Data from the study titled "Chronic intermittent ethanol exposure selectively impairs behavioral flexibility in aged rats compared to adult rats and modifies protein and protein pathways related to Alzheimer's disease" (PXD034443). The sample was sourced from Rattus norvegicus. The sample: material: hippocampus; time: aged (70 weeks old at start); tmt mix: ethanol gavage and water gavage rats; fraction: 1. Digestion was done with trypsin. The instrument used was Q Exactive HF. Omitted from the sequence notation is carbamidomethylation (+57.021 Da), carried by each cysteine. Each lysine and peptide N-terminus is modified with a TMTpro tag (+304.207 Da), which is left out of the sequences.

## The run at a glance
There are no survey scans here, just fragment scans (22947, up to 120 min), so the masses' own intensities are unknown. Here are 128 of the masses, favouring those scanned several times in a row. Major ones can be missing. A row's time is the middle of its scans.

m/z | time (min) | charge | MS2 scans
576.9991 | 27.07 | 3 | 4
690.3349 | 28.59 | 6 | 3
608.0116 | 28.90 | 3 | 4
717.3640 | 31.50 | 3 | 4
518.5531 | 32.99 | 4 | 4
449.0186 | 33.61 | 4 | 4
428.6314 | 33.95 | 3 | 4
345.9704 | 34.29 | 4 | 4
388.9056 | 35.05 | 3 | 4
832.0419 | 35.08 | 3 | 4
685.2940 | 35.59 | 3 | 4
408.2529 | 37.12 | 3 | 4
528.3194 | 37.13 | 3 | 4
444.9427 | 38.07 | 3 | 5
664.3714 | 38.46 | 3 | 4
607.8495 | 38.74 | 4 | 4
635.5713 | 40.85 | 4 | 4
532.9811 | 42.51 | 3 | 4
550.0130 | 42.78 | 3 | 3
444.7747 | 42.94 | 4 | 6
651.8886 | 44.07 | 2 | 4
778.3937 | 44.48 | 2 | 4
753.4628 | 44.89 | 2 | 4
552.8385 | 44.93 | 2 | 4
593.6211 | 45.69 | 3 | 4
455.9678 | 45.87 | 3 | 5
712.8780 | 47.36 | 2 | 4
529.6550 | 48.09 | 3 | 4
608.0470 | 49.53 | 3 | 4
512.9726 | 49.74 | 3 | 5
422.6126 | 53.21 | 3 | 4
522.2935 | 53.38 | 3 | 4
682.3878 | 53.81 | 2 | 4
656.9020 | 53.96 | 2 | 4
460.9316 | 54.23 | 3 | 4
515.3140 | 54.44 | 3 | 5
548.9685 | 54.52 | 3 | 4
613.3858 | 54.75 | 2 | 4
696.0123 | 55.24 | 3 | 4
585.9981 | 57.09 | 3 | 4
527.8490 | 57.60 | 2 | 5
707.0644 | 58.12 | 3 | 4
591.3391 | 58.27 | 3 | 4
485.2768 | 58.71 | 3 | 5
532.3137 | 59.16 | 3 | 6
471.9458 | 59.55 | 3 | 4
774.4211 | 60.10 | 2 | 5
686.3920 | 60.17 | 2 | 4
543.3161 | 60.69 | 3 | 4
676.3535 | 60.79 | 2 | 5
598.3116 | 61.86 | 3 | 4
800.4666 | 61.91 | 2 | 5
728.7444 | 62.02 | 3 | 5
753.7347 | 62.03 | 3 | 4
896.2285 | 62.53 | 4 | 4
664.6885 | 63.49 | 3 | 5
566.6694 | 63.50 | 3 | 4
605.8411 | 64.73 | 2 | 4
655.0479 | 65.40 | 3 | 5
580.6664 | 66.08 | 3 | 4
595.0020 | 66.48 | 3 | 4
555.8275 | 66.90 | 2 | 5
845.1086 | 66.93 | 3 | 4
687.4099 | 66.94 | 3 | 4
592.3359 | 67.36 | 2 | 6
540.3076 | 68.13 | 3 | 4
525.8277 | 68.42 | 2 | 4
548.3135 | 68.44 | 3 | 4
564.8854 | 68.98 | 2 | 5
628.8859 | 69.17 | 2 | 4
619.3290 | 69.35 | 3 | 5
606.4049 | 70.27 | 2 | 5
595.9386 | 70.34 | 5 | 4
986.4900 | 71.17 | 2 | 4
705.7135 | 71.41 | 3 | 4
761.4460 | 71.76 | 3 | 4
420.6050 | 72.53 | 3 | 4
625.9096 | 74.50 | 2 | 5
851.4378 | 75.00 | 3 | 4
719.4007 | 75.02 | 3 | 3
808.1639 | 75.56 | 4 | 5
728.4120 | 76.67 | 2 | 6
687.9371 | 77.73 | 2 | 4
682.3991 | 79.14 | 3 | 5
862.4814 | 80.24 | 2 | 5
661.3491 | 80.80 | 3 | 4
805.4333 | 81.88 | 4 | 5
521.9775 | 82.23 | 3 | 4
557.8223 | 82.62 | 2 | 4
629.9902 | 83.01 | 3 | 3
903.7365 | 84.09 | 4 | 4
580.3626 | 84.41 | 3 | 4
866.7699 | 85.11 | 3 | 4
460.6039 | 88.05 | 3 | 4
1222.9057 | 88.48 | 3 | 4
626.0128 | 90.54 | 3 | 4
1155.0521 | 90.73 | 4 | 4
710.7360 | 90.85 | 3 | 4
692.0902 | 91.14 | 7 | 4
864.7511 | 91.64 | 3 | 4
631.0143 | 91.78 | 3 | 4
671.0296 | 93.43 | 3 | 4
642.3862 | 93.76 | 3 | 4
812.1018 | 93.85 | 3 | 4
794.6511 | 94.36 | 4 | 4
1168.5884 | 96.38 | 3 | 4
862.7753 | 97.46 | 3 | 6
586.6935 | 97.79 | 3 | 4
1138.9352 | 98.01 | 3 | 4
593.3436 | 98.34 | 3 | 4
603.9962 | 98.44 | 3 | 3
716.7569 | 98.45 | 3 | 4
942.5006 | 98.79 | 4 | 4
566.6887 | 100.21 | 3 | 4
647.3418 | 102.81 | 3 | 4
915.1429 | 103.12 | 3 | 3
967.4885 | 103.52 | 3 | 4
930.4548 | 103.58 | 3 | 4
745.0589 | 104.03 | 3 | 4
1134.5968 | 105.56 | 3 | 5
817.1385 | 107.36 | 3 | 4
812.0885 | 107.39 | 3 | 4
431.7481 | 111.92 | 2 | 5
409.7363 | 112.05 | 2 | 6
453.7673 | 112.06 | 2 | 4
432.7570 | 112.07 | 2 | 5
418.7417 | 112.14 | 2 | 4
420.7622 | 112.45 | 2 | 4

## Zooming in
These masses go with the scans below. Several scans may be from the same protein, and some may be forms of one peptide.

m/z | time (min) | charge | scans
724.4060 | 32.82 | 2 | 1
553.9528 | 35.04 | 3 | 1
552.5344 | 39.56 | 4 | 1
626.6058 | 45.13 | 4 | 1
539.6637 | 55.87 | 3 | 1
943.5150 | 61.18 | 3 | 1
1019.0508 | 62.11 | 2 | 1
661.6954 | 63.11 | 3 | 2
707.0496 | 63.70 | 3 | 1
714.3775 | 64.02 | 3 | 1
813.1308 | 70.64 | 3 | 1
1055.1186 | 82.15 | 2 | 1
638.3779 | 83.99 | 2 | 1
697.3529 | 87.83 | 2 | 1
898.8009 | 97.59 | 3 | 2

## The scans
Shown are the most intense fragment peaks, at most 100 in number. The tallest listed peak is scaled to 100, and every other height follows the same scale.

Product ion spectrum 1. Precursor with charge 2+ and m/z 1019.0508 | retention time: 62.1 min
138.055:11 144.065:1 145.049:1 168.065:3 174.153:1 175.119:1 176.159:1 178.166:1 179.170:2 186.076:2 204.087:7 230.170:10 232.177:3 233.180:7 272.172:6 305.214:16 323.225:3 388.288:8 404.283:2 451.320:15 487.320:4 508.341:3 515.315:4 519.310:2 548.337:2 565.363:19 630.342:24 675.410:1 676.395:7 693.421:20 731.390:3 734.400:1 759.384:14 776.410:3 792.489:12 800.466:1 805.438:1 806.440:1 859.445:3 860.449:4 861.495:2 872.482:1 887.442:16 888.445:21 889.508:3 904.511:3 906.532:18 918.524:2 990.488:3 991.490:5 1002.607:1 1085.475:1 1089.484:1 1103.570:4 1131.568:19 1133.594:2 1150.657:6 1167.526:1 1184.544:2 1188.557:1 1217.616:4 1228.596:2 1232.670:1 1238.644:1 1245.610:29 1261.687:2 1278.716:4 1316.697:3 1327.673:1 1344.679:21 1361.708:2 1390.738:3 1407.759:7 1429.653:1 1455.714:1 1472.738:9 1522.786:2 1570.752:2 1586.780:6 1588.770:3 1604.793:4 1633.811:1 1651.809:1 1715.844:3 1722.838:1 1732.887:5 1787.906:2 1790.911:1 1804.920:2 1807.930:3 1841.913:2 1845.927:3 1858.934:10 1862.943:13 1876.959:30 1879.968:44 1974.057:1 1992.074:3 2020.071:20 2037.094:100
Assignment: E[-18.0106]VDEQMLNVQNK - 0.75; alternatively VE[-18.0106]DEQMLNVQNK - 0.10; alternatively none of these - 0.15
Protein: Tubulin beta-4B chain (Tubb4b, Q6P9T8) (or a close relative), if the peptide is right
Annotated peaks for the leading candidate:
305.21 whole tag
451.32 y1
487.32 a2
515.32 b2
548.34 y2-NH3
565.36 y2
630.34 b3
675.41 y3-H2O
676.40 y3-NH3
693.42 y3
731.39 a4
759.38 b4
792.49 y4
859.45 a5
887.44 b5
889.51 y5-NH3
906.53 y5
1103.57 a7
1131.57 b7
1150.66 y7
1217.62 a8
1245.61 b8
1261.69 y8-NH3
1278.72 y8
1344.68 b9
1390.74 y9-NH3
1407.76 y9
1455.71 b10-NH3
1472.74 b10
1522.79 y10
1586.78 b11
2037.09 precursor

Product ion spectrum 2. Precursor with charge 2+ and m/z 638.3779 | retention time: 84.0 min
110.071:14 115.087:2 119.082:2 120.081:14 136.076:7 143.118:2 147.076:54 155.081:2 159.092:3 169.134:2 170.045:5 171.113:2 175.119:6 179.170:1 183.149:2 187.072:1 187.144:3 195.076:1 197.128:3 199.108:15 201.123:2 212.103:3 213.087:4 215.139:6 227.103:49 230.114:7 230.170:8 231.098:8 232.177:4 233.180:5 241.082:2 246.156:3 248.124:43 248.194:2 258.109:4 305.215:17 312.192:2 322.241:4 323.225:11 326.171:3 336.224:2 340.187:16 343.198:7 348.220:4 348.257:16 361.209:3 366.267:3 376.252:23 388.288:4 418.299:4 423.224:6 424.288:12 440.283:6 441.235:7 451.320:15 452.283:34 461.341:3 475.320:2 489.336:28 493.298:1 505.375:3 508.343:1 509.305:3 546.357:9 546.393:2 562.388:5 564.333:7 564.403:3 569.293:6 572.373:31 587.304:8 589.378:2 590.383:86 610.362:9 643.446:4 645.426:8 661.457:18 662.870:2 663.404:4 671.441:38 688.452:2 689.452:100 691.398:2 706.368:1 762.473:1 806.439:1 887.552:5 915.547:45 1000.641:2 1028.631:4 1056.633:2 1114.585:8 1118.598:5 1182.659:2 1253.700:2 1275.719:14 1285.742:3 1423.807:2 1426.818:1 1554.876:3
Assignment: ALTVPELTQ - 0.99
Protein: Tubulin beta-4B chain (Tubb4b, Q6P9T8) (or a close relative)
Annotated peaks:
147.08 y1
169.13 internal VP-CO
187.14 internal LT-CO
197.13 internal VP
199.11 internal PE-CO
201.12 internal TV
215.14 internal LT
227.10 internal PE
230.11 y2-H2O
231.10 y2-NH3
248.12 y2
305.22 whole tag
326.17 internal VPE
340.19 internal PEL
343.20 y3-H2O
348.26 a1
361.21 y3
376.25 b1
441.24 internal PELT
461.34 a2
489.34 b2
562.39 a3
569.29 y5-H2O
572.37 b3-H2O
587.30 y5
590.38 b3
661.46 a4
671.44 b4-H2O
689.45 b4
887.55 a6
915.55 b6
1000.64 a7
1028.63 b7

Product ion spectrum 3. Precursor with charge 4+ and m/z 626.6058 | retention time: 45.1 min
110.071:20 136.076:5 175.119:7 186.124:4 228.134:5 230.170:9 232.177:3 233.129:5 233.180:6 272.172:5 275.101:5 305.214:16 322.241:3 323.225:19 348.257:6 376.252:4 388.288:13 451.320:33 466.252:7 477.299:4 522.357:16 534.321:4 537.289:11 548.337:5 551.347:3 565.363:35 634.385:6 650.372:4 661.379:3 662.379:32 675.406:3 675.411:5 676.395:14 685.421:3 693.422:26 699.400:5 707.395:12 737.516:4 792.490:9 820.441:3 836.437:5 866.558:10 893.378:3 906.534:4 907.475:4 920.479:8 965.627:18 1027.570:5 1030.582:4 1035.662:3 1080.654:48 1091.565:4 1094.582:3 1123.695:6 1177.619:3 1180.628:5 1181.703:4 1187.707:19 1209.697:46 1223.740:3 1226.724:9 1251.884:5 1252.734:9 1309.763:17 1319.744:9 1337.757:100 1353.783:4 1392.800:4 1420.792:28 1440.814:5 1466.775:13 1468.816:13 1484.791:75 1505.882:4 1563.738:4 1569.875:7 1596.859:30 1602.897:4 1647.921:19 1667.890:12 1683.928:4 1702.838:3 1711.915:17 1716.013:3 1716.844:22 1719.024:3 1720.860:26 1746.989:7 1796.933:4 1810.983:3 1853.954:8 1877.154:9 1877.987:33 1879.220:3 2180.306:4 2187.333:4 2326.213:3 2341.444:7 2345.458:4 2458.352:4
Assignment: KEVDEQM[+15.9949]LNVQNK - 0.99
Protein: Tubulin beta-4B chain (Tubb4b, Q6P9T8) (or a close relative)
Annotated peaks:
228.13 internal LN
305.21 whole tag
451.32 y1
548.34 y2-NH3
565.36 y2
675.41 y3-H2O
676.40 y3-NH3
693.42 y3
737.52 b1
792.49 y4
866.56 b2
906.53 y5
965.63 b3
1080.65 b4
1181.70 a5
1209.70 b5
1309.76 a6
1319.74 b6-H2O
1337.76 b6
1420.79 b7-CH4SO
1466.78 b7-H2O
1484.79 b7
1647.92 b9-CH4SO
1683.93 a9
1711.92 b9
1746.99 b10-CH4SO
1810.98 b10

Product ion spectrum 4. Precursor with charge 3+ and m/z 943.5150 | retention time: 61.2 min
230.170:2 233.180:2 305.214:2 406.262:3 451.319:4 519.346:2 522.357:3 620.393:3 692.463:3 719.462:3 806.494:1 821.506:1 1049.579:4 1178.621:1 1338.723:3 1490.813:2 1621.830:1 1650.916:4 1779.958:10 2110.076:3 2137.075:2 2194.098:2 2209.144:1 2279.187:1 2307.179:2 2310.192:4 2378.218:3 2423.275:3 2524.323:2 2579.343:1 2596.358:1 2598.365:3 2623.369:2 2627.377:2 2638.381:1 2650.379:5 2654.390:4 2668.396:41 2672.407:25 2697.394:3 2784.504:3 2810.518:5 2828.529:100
Assignment: TITVSQDEGVRPSTTMEGLAK - 0.99
Protein: 3-ketoacyl-CoA thiolase A, peroxisomal (Acaa1a, P21775) (or a close relative)
Annotated peaks:
305.21 whole tag
406.26 b1
451.32 y1
519.35 b2
522.36 y2
620.39 b3
692.46 y4
719.46 b4
806.49 b5
821.51 y5
1049.58 b7
1178.62 b8
1338.72 y10
1490.81 b11
1650.92 y13
1779.96 y14
2110.08 y17
2137.08 b17
2194.10 b18
2209.14 y18
2279.19 a19
2307.18 b19
2310.19 y19
2378.22 b20
2423.28 y20
2828.53 precursor

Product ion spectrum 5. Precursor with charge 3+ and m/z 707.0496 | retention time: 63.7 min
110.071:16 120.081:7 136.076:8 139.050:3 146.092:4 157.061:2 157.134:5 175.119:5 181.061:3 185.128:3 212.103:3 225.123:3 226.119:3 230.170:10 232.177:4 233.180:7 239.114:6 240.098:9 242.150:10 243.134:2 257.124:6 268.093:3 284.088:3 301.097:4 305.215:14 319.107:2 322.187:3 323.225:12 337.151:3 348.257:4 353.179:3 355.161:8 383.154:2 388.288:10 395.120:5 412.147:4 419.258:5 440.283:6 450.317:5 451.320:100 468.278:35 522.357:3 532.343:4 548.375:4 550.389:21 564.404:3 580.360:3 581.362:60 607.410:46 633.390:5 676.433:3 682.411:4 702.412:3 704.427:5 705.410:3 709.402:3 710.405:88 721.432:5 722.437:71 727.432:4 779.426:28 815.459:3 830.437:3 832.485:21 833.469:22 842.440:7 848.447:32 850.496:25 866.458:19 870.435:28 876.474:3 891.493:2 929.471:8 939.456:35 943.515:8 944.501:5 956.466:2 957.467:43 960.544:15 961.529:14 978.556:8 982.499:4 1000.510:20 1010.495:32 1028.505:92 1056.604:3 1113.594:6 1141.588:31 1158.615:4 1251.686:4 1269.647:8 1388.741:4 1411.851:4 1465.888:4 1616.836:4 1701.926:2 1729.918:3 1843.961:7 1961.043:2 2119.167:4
Assignment: YLECSALQQDGVK - 0.99
Protein: Rho-related GTP-binding protein RhoG (Rhog, Q32PX6)
Annotated peaks:
136.08 Y immonium
157.13 internal AL-CO
185.13 internal AL
225.12 internal LE-H2O
242.15 internal LQ
243.13 internal LE
257.12 internal QQ
301.10 internal CSA-H2O
305.22 whole tag
319.11 internal CSA
440.28 a1
451.32 y1
468.28 b1
550.39 y2
581.36 b2
607.41 y3
682.41 a3
704.43 y4-H2O
705.41 y4-NH3
710.41 b3
722.44 y4
832.49 y5-H2O
833.47 y5-NH3
842.44 a4
850.50 y5
870.44 b4
929.47 a5
939.46 b5-H2O
957.47 b5
960.54 y6-H2O
961.53 y6-NH3
978.56 y6
1000.51 a6
1010.50 b6-H2O
1028.51 b6
1113.59 a7
1141.59 b7
1269.65 b8

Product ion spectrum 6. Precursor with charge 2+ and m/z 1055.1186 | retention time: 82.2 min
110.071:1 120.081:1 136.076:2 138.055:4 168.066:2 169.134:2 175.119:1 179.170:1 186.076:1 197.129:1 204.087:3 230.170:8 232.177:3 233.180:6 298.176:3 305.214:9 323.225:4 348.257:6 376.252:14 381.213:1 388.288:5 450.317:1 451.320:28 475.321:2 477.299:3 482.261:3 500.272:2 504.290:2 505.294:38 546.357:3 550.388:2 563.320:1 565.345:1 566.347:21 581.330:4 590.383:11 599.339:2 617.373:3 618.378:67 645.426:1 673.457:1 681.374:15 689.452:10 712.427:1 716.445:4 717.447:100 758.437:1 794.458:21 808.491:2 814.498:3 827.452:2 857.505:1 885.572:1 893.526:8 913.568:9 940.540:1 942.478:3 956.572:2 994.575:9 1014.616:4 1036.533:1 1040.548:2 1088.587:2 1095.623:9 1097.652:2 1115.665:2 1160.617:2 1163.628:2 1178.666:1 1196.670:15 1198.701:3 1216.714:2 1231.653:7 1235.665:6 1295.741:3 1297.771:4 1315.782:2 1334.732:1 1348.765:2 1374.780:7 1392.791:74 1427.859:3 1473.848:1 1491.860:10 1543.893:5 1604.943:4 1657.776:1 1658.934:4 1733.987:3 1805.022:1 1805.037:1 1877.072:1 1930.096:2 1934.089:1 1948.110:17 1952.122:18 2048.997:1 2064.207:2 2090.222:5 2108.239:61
Assignment: AEIVPVTTTVLDDK - 0.99
Protein: 3-ketoacyl-CoA thiolase A, peroxisomal (Acaa1a, P21775) (or a close relative)
Annotated peaks:
169.13 internal VP-CO
197.13 internal VP
298.18 internal PVT
305.21 whole tag
348.26 a1
376.25 b1
451.32 y1
477.30 a2
500.27 internal PVTTT
505.29 b2
566.35 y2
590.38 a3
599.34 internal PVTTTV
618.38 b3
681.37 y3
689.45 a4
717.45 b4
794.46 y4
814.50 b5
885.57 a6
893.53 y5
913.57 b6
994.58 y6
1014.62 b7
1095.62 y7
1097.65 b8-H2O
1115.67 b8
1178.67 y8-H2O
1196.67 y8
1198.70 b9-H2O
1216.71 b9
1295.74 y9
1297.77 b10-H2O
1315.78 b10
1374.78 y10-H2O
1392.79 y10
1473.85 y11-H2O
1491.86 y11
1543.89 b12
1604.94 y12
1733.99 y13

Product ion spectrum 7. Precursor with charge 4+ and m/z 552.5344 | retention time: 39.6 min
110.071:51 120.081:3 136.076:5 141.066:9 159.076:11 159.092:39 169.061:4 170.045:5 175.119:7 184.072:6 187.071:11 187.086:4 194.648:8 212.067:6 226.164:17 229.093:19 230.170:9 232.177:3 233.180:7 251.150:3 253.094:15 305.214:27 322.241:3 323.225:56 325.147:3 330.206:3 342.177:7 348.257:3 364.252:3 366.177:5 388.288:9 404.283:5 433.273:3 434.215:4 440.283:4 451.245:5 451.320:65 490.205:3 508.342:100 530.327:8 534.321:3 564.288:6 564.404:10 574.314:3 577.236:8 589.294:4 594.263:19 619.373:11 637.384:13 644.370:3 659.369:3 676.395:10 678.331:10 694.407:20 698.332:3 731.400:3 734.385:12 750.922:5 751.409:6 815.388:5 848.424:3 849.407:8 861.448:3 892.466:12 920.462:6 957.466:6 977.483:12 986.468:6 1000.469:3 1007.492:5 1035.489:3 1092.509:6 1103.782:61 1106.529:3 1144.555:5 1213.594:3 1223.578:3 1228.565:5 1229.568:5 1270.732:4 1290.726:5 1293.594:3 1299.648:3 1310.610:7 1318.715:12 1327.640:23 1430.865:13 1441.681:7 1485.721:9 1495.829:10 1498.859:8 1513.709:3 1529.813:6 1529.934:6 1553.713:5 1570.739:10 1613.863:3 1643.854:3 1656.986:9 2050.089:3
Assignment: NNLHDPMSGGWGEGK - 0.90
Protein: Amyloid beta precursor protein binding family B member 1 (Apbb1, P46933)
Annotated peaks:
110.07 H immonium
159.09 W immonium
226.16 y1++
305.21 whole tag
366.18 internal LHD
451.32 y1
508.34 y2
619.37 y3-H2O
637.38 y3
676.40 y4-H2O
694.41 y4
1213.59 b8
1299.65 a10
1310.61 b10-NH3
1327.64 b10
1485.72 a11
1513.71 b11
1553.71 b12-NH3
1570.74 b12

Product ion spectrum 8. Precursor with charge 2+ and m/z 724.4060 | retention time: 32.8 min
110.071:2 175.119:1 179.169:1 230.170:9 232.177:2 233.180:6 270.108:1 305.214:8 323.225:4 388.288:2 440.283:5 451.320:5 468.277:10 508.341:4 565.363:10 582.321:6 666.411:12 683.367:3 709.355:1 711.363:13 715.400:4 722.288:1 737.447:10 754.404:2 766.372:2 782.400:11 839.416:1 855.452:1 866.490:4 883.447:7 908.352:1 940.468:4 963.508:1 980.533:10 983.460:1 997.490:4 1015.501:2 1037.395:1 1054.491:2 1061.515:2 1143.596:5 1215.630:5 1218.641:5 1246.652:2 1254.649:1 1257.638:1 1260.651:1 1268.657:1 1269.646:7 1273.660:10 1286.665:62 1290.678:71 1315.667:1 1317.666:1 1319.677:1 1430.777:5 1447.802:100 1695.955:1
Assignment: YNEATGGK - 0.99
Protein: Tubulin beta-4B chain (Tubb4b, Q6P9T8) (or a close relative)
Annotated peaks:
305.21 whole tag
440.28 a1
451.32 y1
468.28 b1
508.34 y2
565.36 y3
582.32 b2
666.41 y4
683.37 a3
711.36 b3
715.40 precursor-H2O++
737.45 y5
754.40 a4
782.40 b4
855.45 a5
866.49 y6
883.45 b5
940.47 b6
963.51 y7-NH3
980.53 y7
997.49 b7
1447.80 precursor

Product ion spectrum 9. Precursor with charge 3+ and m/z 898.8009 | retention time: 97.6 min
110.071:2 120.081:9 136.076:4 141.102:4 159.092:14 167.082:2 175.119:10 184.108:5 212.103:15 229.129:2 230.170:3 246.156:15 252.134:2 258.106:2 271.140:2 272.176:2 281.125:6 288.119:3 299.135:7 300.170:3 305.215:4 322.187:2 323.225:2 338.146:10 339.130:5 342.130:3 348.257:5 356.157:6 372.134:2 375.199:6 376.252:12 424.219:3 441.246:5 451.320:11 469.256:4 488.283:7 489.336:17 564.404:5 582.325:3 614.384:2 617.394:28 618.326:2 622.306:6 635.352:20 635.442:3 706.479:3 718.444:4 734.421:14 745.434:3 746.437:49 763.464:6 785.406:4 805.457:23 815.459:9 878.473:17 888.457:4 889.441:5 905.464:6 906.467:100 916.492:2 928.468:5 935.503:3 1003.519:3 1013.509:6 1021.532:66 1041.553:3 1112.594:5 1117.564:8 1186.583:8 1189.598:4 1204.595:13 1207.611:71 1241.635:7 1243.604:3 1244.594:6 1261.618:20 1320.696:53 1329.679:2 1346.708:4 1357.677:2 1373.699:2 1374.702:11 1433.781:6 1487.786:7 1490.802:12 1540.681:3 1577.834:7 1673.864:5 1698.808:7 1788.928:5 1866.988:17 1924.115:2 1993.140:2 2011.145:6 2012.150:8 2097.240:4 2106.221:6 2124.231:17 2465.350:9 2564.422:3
Assignment: ALQECPNSGILWSEAVFLEAR - 0.99
Protein: Pre-mRNA-processing factor 6 (Prpf6, A1A5S1)
Annotated peaks:
120.08 F immonium
159.09 W immonium
175.12 y1
184.11 internal PN-CO
212.10 internal PN
229.13 y2-NH3
246.16 y2
258.11 internal QE
272.18 internal LW-CO
281.13 internal PNS-H2O
288.12 internal SEA
299.14 internal PNS
300.17 internal LW
305.22 whole tag
348.26 a1
356.16 internal PNSG
372.13 internal CPN
375.20 y3
376.25 b1
488.28 y4
489.34 b2
582.33 internal PNSGIL
617.39 b3
618.33 y5-NH3
635.35 y5
718.44 a4
734.42 y6
746.44 b4
805.46 y7
878.47 a5
888.46 b5-H2O
889.44 b5-NH3
906.47 b5
916.49 y8-H2O
1003.52 b6
1021.53 y9
1117.56 b7
1186.58 b8-H2O
1189.60 y10-H2O
1204.60 b8
1207.61 y10
1243.60 b9-H2O
1244.59 b9-NH3
1261.62 b9
1320.70 y11
1346.71 a10
1357.68 b10-NH3
1374.70 b10
1433.78 y12
1487.79 b11
1490.80 y13
1577.83 y14
1673.86 b12
1788.93 y16

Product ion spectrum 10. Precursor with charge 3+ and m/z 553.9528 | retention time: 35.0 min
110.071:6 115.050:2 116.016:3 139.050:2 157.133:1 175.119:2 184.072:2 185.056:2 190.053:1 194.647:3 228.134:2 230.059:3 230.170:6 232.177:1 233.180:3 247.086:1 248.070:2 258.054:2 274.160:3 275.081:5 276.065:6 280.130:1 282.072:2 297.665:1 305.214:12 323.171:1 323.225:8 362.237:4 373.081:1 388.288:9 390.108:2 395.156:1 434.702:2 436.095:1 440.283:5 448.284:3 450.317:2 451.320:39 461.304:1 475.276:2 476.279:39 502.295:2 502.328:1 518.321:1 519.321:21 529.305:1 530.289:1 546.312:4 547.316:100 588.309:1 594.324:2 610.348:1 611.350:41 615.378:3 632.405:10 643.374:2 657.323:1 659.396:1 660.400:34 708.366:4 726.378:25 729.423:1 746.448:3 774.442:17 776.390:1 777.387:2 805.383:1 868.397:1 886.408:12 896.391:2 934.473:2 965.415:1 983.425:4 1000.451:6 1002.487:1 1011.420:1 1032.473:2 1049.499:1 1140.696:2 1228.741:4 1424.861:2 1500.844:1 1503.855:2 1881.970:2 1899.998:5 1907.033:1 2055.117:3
Assignment: GNALNCDCK - 0.99
Protein: Leucine-rich repeat LGI family, member 3 (Lgi3, D3ZN61)
Annotated peaks:
228.13 internal LN
247.09 internal NC-CO
248.07 internal CD-CO
275.08 internal NC
276.07 internal CD
297.67 y2-NH3++
305.21 whole tag
362.24 b1
390.11 internal NCD
434.70 y4-H2O++
436.10 internal CDC
448.28 a2
451.32 y1
476.28 b2
519.32 a3
529.31 b3-H2O
530.29 b3-NH3
547.32 b3
594.32 y2-NH3
611.35 y2
632.41 a4
643.37 b4-NH3
660.40 b4
708.37 y3-H2O
726.38 y3
746.45 a5
774.44 b5
868.40 y4-H2O
886.41 y4
934.47 b6
983.43 y5-NH3
1000.45 y5
1032.47 b7-NH3
1049.50 b7

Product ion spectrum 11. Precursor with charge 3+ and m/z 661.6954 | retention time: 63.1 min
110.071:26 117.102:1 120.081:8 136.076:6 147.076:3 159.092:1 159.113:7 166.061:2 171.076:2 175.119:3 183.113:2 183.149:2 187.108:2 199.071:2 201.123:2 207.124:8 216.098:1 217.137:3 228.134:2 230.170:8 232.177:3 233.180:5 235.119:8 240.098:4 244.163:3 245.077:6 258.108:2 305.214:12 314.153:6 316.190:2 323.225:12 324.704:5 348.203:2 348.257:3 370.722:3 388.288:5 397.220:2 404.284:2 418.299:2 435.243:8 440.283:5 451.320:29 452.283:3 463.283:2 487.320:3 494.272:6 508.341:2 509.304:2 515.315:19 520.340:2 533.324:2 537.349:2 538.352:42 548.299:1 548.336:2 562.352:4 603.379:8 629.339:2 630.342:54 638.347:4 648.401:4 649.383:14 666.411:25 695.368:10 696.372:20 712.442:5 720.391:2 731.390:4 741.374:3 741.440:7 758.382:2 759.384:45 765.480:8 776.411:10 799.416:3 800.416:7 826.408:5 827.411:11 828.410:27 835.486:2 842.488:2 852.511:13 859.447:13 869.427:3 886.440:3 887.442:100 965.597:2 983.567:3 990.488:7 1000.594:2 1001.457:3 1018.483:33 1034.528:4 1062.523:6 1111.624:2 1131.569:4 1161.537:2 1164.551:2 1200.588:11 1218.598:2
Assignment: E[-18.0106]VDEQMLSVQSK - 0.60; alternatively EVD[-18.0106]EQMLSVQSK - 0.25
Protein: a variant or close relative of Tubulin beta-4B chain (Tubb4b, Q6P9T8)
Annotated peaks for the leading candidate:
159.11 internal SV-CO
183.11 internal LS-H2O
187.11 internal SV
201.12 internal LS
216.10 internal QS
228.13 internal VQ
240.10 internal EQ-H2O
245.08 internal DE
258.11 internal EQ
305.21 whole tag
324.70 y3-H2O++
451.32 y1
487.32 a2
515.32 b2
520.34 y2-H2O
538.35 y2
630.34 b3
648.40 y3-H2O
649.38 y3-NH3
666.41 y3
731.39 a4
741.37 b4-H2O
759.38 b4
765.48 y4
835.49 y5-NH3
852.51 y5
859.45 a5
869.43 b5-H2O
887.44 b5
965.60 y6
990.49 a6
1001.46 b6-NH3
1018.48 b6
1131.57 b7
1200.59 b8-H2O
1218.60 b8

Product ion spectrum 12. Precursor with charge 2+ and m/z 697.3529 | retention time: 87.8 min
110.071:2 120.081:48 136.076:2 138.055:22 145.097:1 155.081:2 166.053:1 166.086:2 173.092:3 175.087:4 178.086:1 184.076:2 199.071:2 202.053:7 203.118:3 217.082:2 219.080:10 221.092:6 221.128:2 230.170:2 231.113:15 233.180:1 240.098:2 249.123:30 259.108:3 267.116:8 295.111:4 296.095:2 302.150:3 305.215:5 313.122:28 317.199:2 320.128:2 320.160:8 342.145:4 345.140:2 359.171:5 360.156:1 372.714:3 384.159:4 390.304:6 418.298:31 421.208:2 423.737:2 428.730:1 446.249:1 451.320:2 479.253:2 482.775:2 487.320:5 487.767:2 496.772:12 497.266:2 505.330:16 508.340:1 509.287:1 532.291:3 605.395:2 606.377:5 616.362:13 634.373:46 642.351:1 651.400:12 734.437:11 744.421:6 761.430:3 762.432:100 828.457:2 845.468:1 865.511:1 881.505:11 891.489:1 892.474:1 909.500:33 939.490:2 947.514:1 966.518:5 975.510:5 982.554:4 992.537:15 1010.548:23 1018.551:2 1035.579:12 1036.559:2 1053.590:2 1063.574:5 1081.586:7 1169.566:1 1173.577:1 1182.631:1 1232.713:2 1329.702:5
Assignment: ISEQFTAM[+15.9949]F - 0.99
Protein: Tubulin beta-4B chain (Tubb4b, Q6P9T8) (or a close relative)
Annotated peaks:
120.08 F immonium
145.10 internal TA-CO
155.08 internal TA-H2O
166.09 y1
173.09 internal TA
199.07 internal SE-H2O
217.08 internal SE
219.08 internal AM[+15.9949]
249.12 y2-CH4SO
295.11 y2-H2O
305.22 whole tag
313.12 y2
320.13 internal TAM[+15.9949]
320.16 y3-CH4SO
345.14 internal SEQ
384.16 y3
390.30 a1
418.30 b1
421.21 y4-CH4SO
487.32 b2-H2O
505.33 b2
606.38 a3
616.36 b3-H2O
634.37 b3
734.44 a4
744.42 b4-H2O
762.43 b4
881.51 a5
891.49 b5-H2O
892.47 b5-NH3
909.50 b5
982.55 a6
992.54 b6-H2O
1010.55 b6
1053.59 a7
1063.57 b7-H2O
1081.59 b7

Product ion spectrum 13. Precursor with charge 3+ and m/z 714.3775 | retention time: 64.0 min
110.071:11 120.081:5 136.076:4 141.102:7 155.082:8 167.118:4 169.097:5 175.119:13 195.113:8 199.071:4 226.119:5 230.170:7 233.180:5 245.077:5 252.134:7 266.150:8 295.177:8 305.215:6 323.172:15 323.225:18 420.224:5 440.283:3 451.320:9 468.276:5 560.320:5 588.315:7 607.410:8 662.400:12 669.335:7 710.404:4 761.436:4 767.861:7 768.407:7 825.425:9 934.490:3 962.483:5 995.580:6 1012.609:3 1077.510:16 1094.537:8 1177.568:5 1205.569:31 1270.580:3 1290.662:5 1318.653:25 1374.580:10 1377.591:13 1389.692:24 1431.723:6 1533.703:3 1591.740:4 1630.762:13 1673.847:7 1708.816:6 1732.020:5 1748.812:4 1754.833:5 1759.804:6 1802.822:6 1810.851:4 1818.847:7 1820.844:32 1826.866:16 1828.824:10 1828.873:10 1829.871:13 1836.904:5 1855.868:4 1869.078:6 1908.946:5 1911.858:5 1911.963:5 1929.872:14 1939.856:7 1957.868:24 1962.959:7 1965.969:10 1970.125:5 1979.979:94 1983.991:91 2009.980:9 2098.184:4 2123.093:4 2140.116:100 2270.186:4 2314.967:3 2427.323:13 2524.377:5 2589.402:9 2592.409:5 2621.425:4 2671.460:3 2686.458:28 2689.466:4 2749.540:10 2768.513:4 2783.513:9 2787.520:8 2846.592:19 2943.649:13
Assignment: unknown

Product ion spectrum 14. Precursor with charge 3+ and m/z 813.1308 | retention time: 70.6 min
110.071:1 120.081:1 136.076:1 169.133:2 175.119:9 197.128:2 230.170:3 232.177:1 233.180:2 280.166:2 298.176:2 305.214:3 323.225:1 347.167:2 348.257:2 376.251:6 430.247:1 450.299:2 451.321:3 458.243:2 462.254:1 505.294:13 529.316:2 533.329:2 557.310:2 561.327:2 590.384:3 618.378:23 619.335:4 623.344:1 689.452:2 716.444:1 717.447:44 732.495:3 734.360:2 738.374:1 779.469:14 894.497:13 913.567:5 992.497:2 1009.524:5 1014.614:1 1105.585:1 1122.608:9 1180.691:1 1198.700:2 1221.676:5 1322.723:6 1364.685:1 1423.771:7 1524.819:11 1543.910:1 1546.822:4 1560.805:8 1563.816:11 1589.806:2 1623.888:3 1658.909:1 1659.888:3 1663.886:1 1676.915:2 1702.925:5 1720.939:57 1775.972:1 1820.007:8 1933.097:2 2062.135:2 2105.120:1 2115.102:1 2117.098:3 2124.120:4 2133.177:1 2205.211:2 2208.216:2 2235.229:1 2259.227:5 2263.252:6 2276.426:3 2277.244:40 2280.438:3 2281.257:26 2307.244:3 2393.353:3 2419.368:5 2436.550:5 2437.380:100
Compared with scan 6, the neutral mass is about 328.15 Da heavier. Shared peaks include that scan's b1, b2, b3, b4, b6 and b7. Shifted by that mass: scan 6's y1 to 779.47 (y4 here), y2 to 894.50 (y5 here), y3 to 1009.52 (y6 here), y4 to 1122.61 (y7 here), y5 to 1221.68 (y8 here).
Assignment: AEIVPVTTTVLDDKGDR - 0.99
Protein: 3-ketoacyl-CoA thiolase A, peroxisomal (Acaa1a, P21775) (or a close relative)
Annotated peaks:
169.13 internal VP-CO
175.12 y1
197.13 internal VP
280.17 internal PVT-H2O
298.18 internal PVT
305.21 whole tag
347.17 y3
348.26 a1
376.25 b1
505.29 b2
590.38 a3
618.38 b3
689.45 a4
717.45 b4
779.47 y4
894.50 y5
913.57 b6
992.50 y6-NH3
1009.52 y6
1014.61 b7
1105.59 y7-NH3
1122.61 y7
1198.70 b9-H2O
1221.68 y8
1322.72 y9
1423.77 y10
1524.82 y11
1623.89 y12
1658.91 b13
1702.93 y13-H2O
1720.94 y13
1820.01 y14
1933.10 y15
2062.14 y16
2263.25 b16
2437.38 precursor

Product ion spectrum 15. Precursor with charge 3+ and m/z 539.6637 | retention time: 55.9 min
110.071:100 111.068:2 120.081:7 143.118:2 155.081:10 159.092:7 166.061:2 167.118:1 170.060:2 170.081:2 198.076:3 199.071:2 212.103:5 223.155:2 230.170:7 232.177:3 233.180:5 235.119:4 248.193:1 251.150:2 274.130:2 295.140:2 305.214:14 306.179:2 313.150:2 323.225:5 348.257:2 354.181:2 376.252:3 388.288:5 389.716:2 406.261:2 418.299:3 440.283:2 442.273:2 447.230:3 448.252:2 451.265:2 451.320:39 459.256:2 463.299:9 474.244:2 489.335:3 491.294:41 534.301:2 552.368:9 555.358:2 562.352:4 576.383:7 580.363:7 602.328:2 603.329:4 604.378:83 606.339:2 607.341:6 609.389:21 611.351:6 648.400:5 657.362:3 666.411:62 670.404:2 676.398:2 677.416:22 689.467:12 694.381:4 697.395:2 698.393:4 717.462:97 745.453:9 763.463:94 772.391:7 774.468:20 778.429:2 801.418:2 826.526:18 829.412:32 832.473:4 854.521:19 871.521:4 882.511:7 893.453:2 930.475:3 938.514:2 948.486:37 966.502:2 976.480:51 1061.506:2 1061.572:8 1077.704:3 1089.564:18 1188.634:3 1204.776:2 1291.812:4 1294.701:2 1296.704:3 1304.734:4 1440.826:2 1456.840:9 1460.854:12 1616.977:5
Assignment: WLLHPGGTK - 0.99
Protein: Reelin (Reln, P58751)
Annotated peaks:
110.07 H immonium
155.08 internal PG
159.09 W immonium
212.10 internal PGG
223.16 internal LH-CO
235.12 internal HP
251.15 internal LH
305.21 whole tag
313.15 internal PGGT
451.32 y1
463.30 a1
491.29 b1
552.37 y2
576.38 a2
604.38 b2
609.39 y3
648.40 y4-H2O
666.41 y4
689.47 a3
717.46 b3
745.45 y5-H2O
763.46 y5
826.53 a4
854.52 b4
882.51 y6-H2O
1616.98 precursor

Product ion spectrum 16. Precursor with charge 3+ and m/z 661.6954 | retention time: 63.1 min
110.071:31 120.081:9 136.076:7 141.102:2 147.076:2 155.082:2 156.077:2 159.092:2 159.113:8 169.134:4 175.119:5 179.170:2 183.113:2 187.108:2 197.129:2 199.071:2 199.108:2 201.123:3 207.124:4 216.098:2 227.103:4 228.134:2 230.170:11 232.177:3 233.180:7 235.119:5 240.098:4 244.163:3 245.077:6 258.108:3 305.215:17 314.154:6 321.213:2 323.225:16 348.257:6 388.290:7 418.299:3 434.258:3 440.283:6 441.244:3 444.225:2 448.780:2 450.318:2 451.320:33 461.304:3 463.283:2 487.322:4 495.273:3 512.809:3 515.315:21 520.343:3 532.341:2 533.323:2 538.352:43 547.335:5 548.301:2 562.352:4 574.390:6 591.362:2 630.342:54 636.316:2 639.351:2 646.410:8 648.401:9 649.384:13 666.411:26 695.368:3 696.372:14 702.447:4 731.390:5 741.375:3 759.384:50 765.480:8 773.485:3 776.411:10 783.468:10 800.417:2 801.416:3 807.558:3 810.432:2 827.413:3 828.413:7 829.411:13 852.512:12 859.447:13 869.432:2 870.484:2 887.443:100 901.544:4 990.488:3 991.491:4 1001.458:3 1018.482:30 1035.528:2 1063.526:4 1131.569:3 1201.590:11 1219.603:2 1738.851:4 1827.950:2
Assignment: EVD[-18.0106]EQMLSVQSK - 0.75; alternatively E[-18.0106]VDEQMLSVQSK - 0.10; alternatively none of these - 0.15
Protein: a variant or close relative of Tubulin beta-4B chain (Tubb4b, Q6P9T8)
Annotated peaks for the leading candidate:
159.11 internal SV-CO
183.11 internal LS-H2O
187.11 internal SV
201.12 internal LS
216.10 internal QS
228.13 internal VQ
240.10 internal EQ-H2O
258.11 internal EQ
305.22 whole tag
434.26 b1
451.32 y1
515.32 b2-H2O
520.34 y2-H2O
533.32 b2
538.35 y2
630.34 b3
648.40 y3-H2O
649.38 y3-NH3
666.41 y3
731.39 a4
741.38 b4-H2O
759.38 b4
765.48 y4
852.51 y5
859.45 a5
869.43 b5-H2O
887.44 b5
990.49 a6
991.49 a6 iso1
1001.46 b6-NH3
1018.48 b6
1131.57 b7

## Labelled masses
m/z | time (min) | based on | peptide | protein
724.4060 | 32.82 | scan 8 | YNEATGGK | Tubb4b (or a close relative)
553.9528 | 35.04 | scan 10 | GNALNCDCK | Lgi3
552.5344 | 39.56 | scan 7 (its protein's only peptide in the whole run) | NNLHDPMSGGWGEGK | Apbb1 (rests on one peptide)
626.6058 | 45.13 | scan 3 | KEVDEQM[+15.9949]LNVQNK | Tubb4b (or a close relative)
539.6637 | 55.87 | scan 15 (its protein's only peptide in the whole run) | WLLHPGGTK | Reln (rests on one peptide)
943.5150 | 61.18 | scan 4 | TITVSQDEGVRPSTTMEGLAK | Acaa1a (or a close relative)
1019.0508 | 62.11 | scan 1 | E[-18.0106]VDEQMLNVQNK (uncertain) | Tubb4b (or a close relative), if the peptide is right
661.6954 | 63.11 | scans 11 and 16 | EVD[-18.0106]EQMLSVQSK (site uncertain) | a variant or close relative of Tubb4b
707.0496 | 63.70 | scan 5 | YLECSALQQDGVK | Rhog
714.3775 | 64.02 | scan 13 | unknown | -
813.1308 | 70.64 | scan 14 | AEIVPVTTTVLDDKGDR | Acaa1a (or a close relative)
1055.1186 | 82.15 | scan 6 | AEIVPVTTTVLDDK | Acaa1a (or a close relative)
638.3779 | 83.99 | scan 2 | ALTVPELTQ | Tubb4b (or a close relative)
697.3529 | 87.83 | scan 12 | ISEQFTAM[+15.9949]F | Tubb4b (or a close relative)
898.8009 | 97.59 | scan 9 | ALQECPNSGILWSEAVFLEAR | Prpf6

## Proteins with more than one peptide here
- Scans 2, 3, 8, 11, 12 and 16: 5 peptides of Tubulin beta-4B chain (Tubb4b, Q6P9T8) or of its close relatives. Scan 1 may belong here too.
- Scans 4, 6 and 14: 3 peptides of 3-ketoacyl-CoA thiolase A, peroxisomal (Acaa1a, P21775). These scans cover residues 231-247 and 249-269 of its 434 residues. Each could also come from a close relative.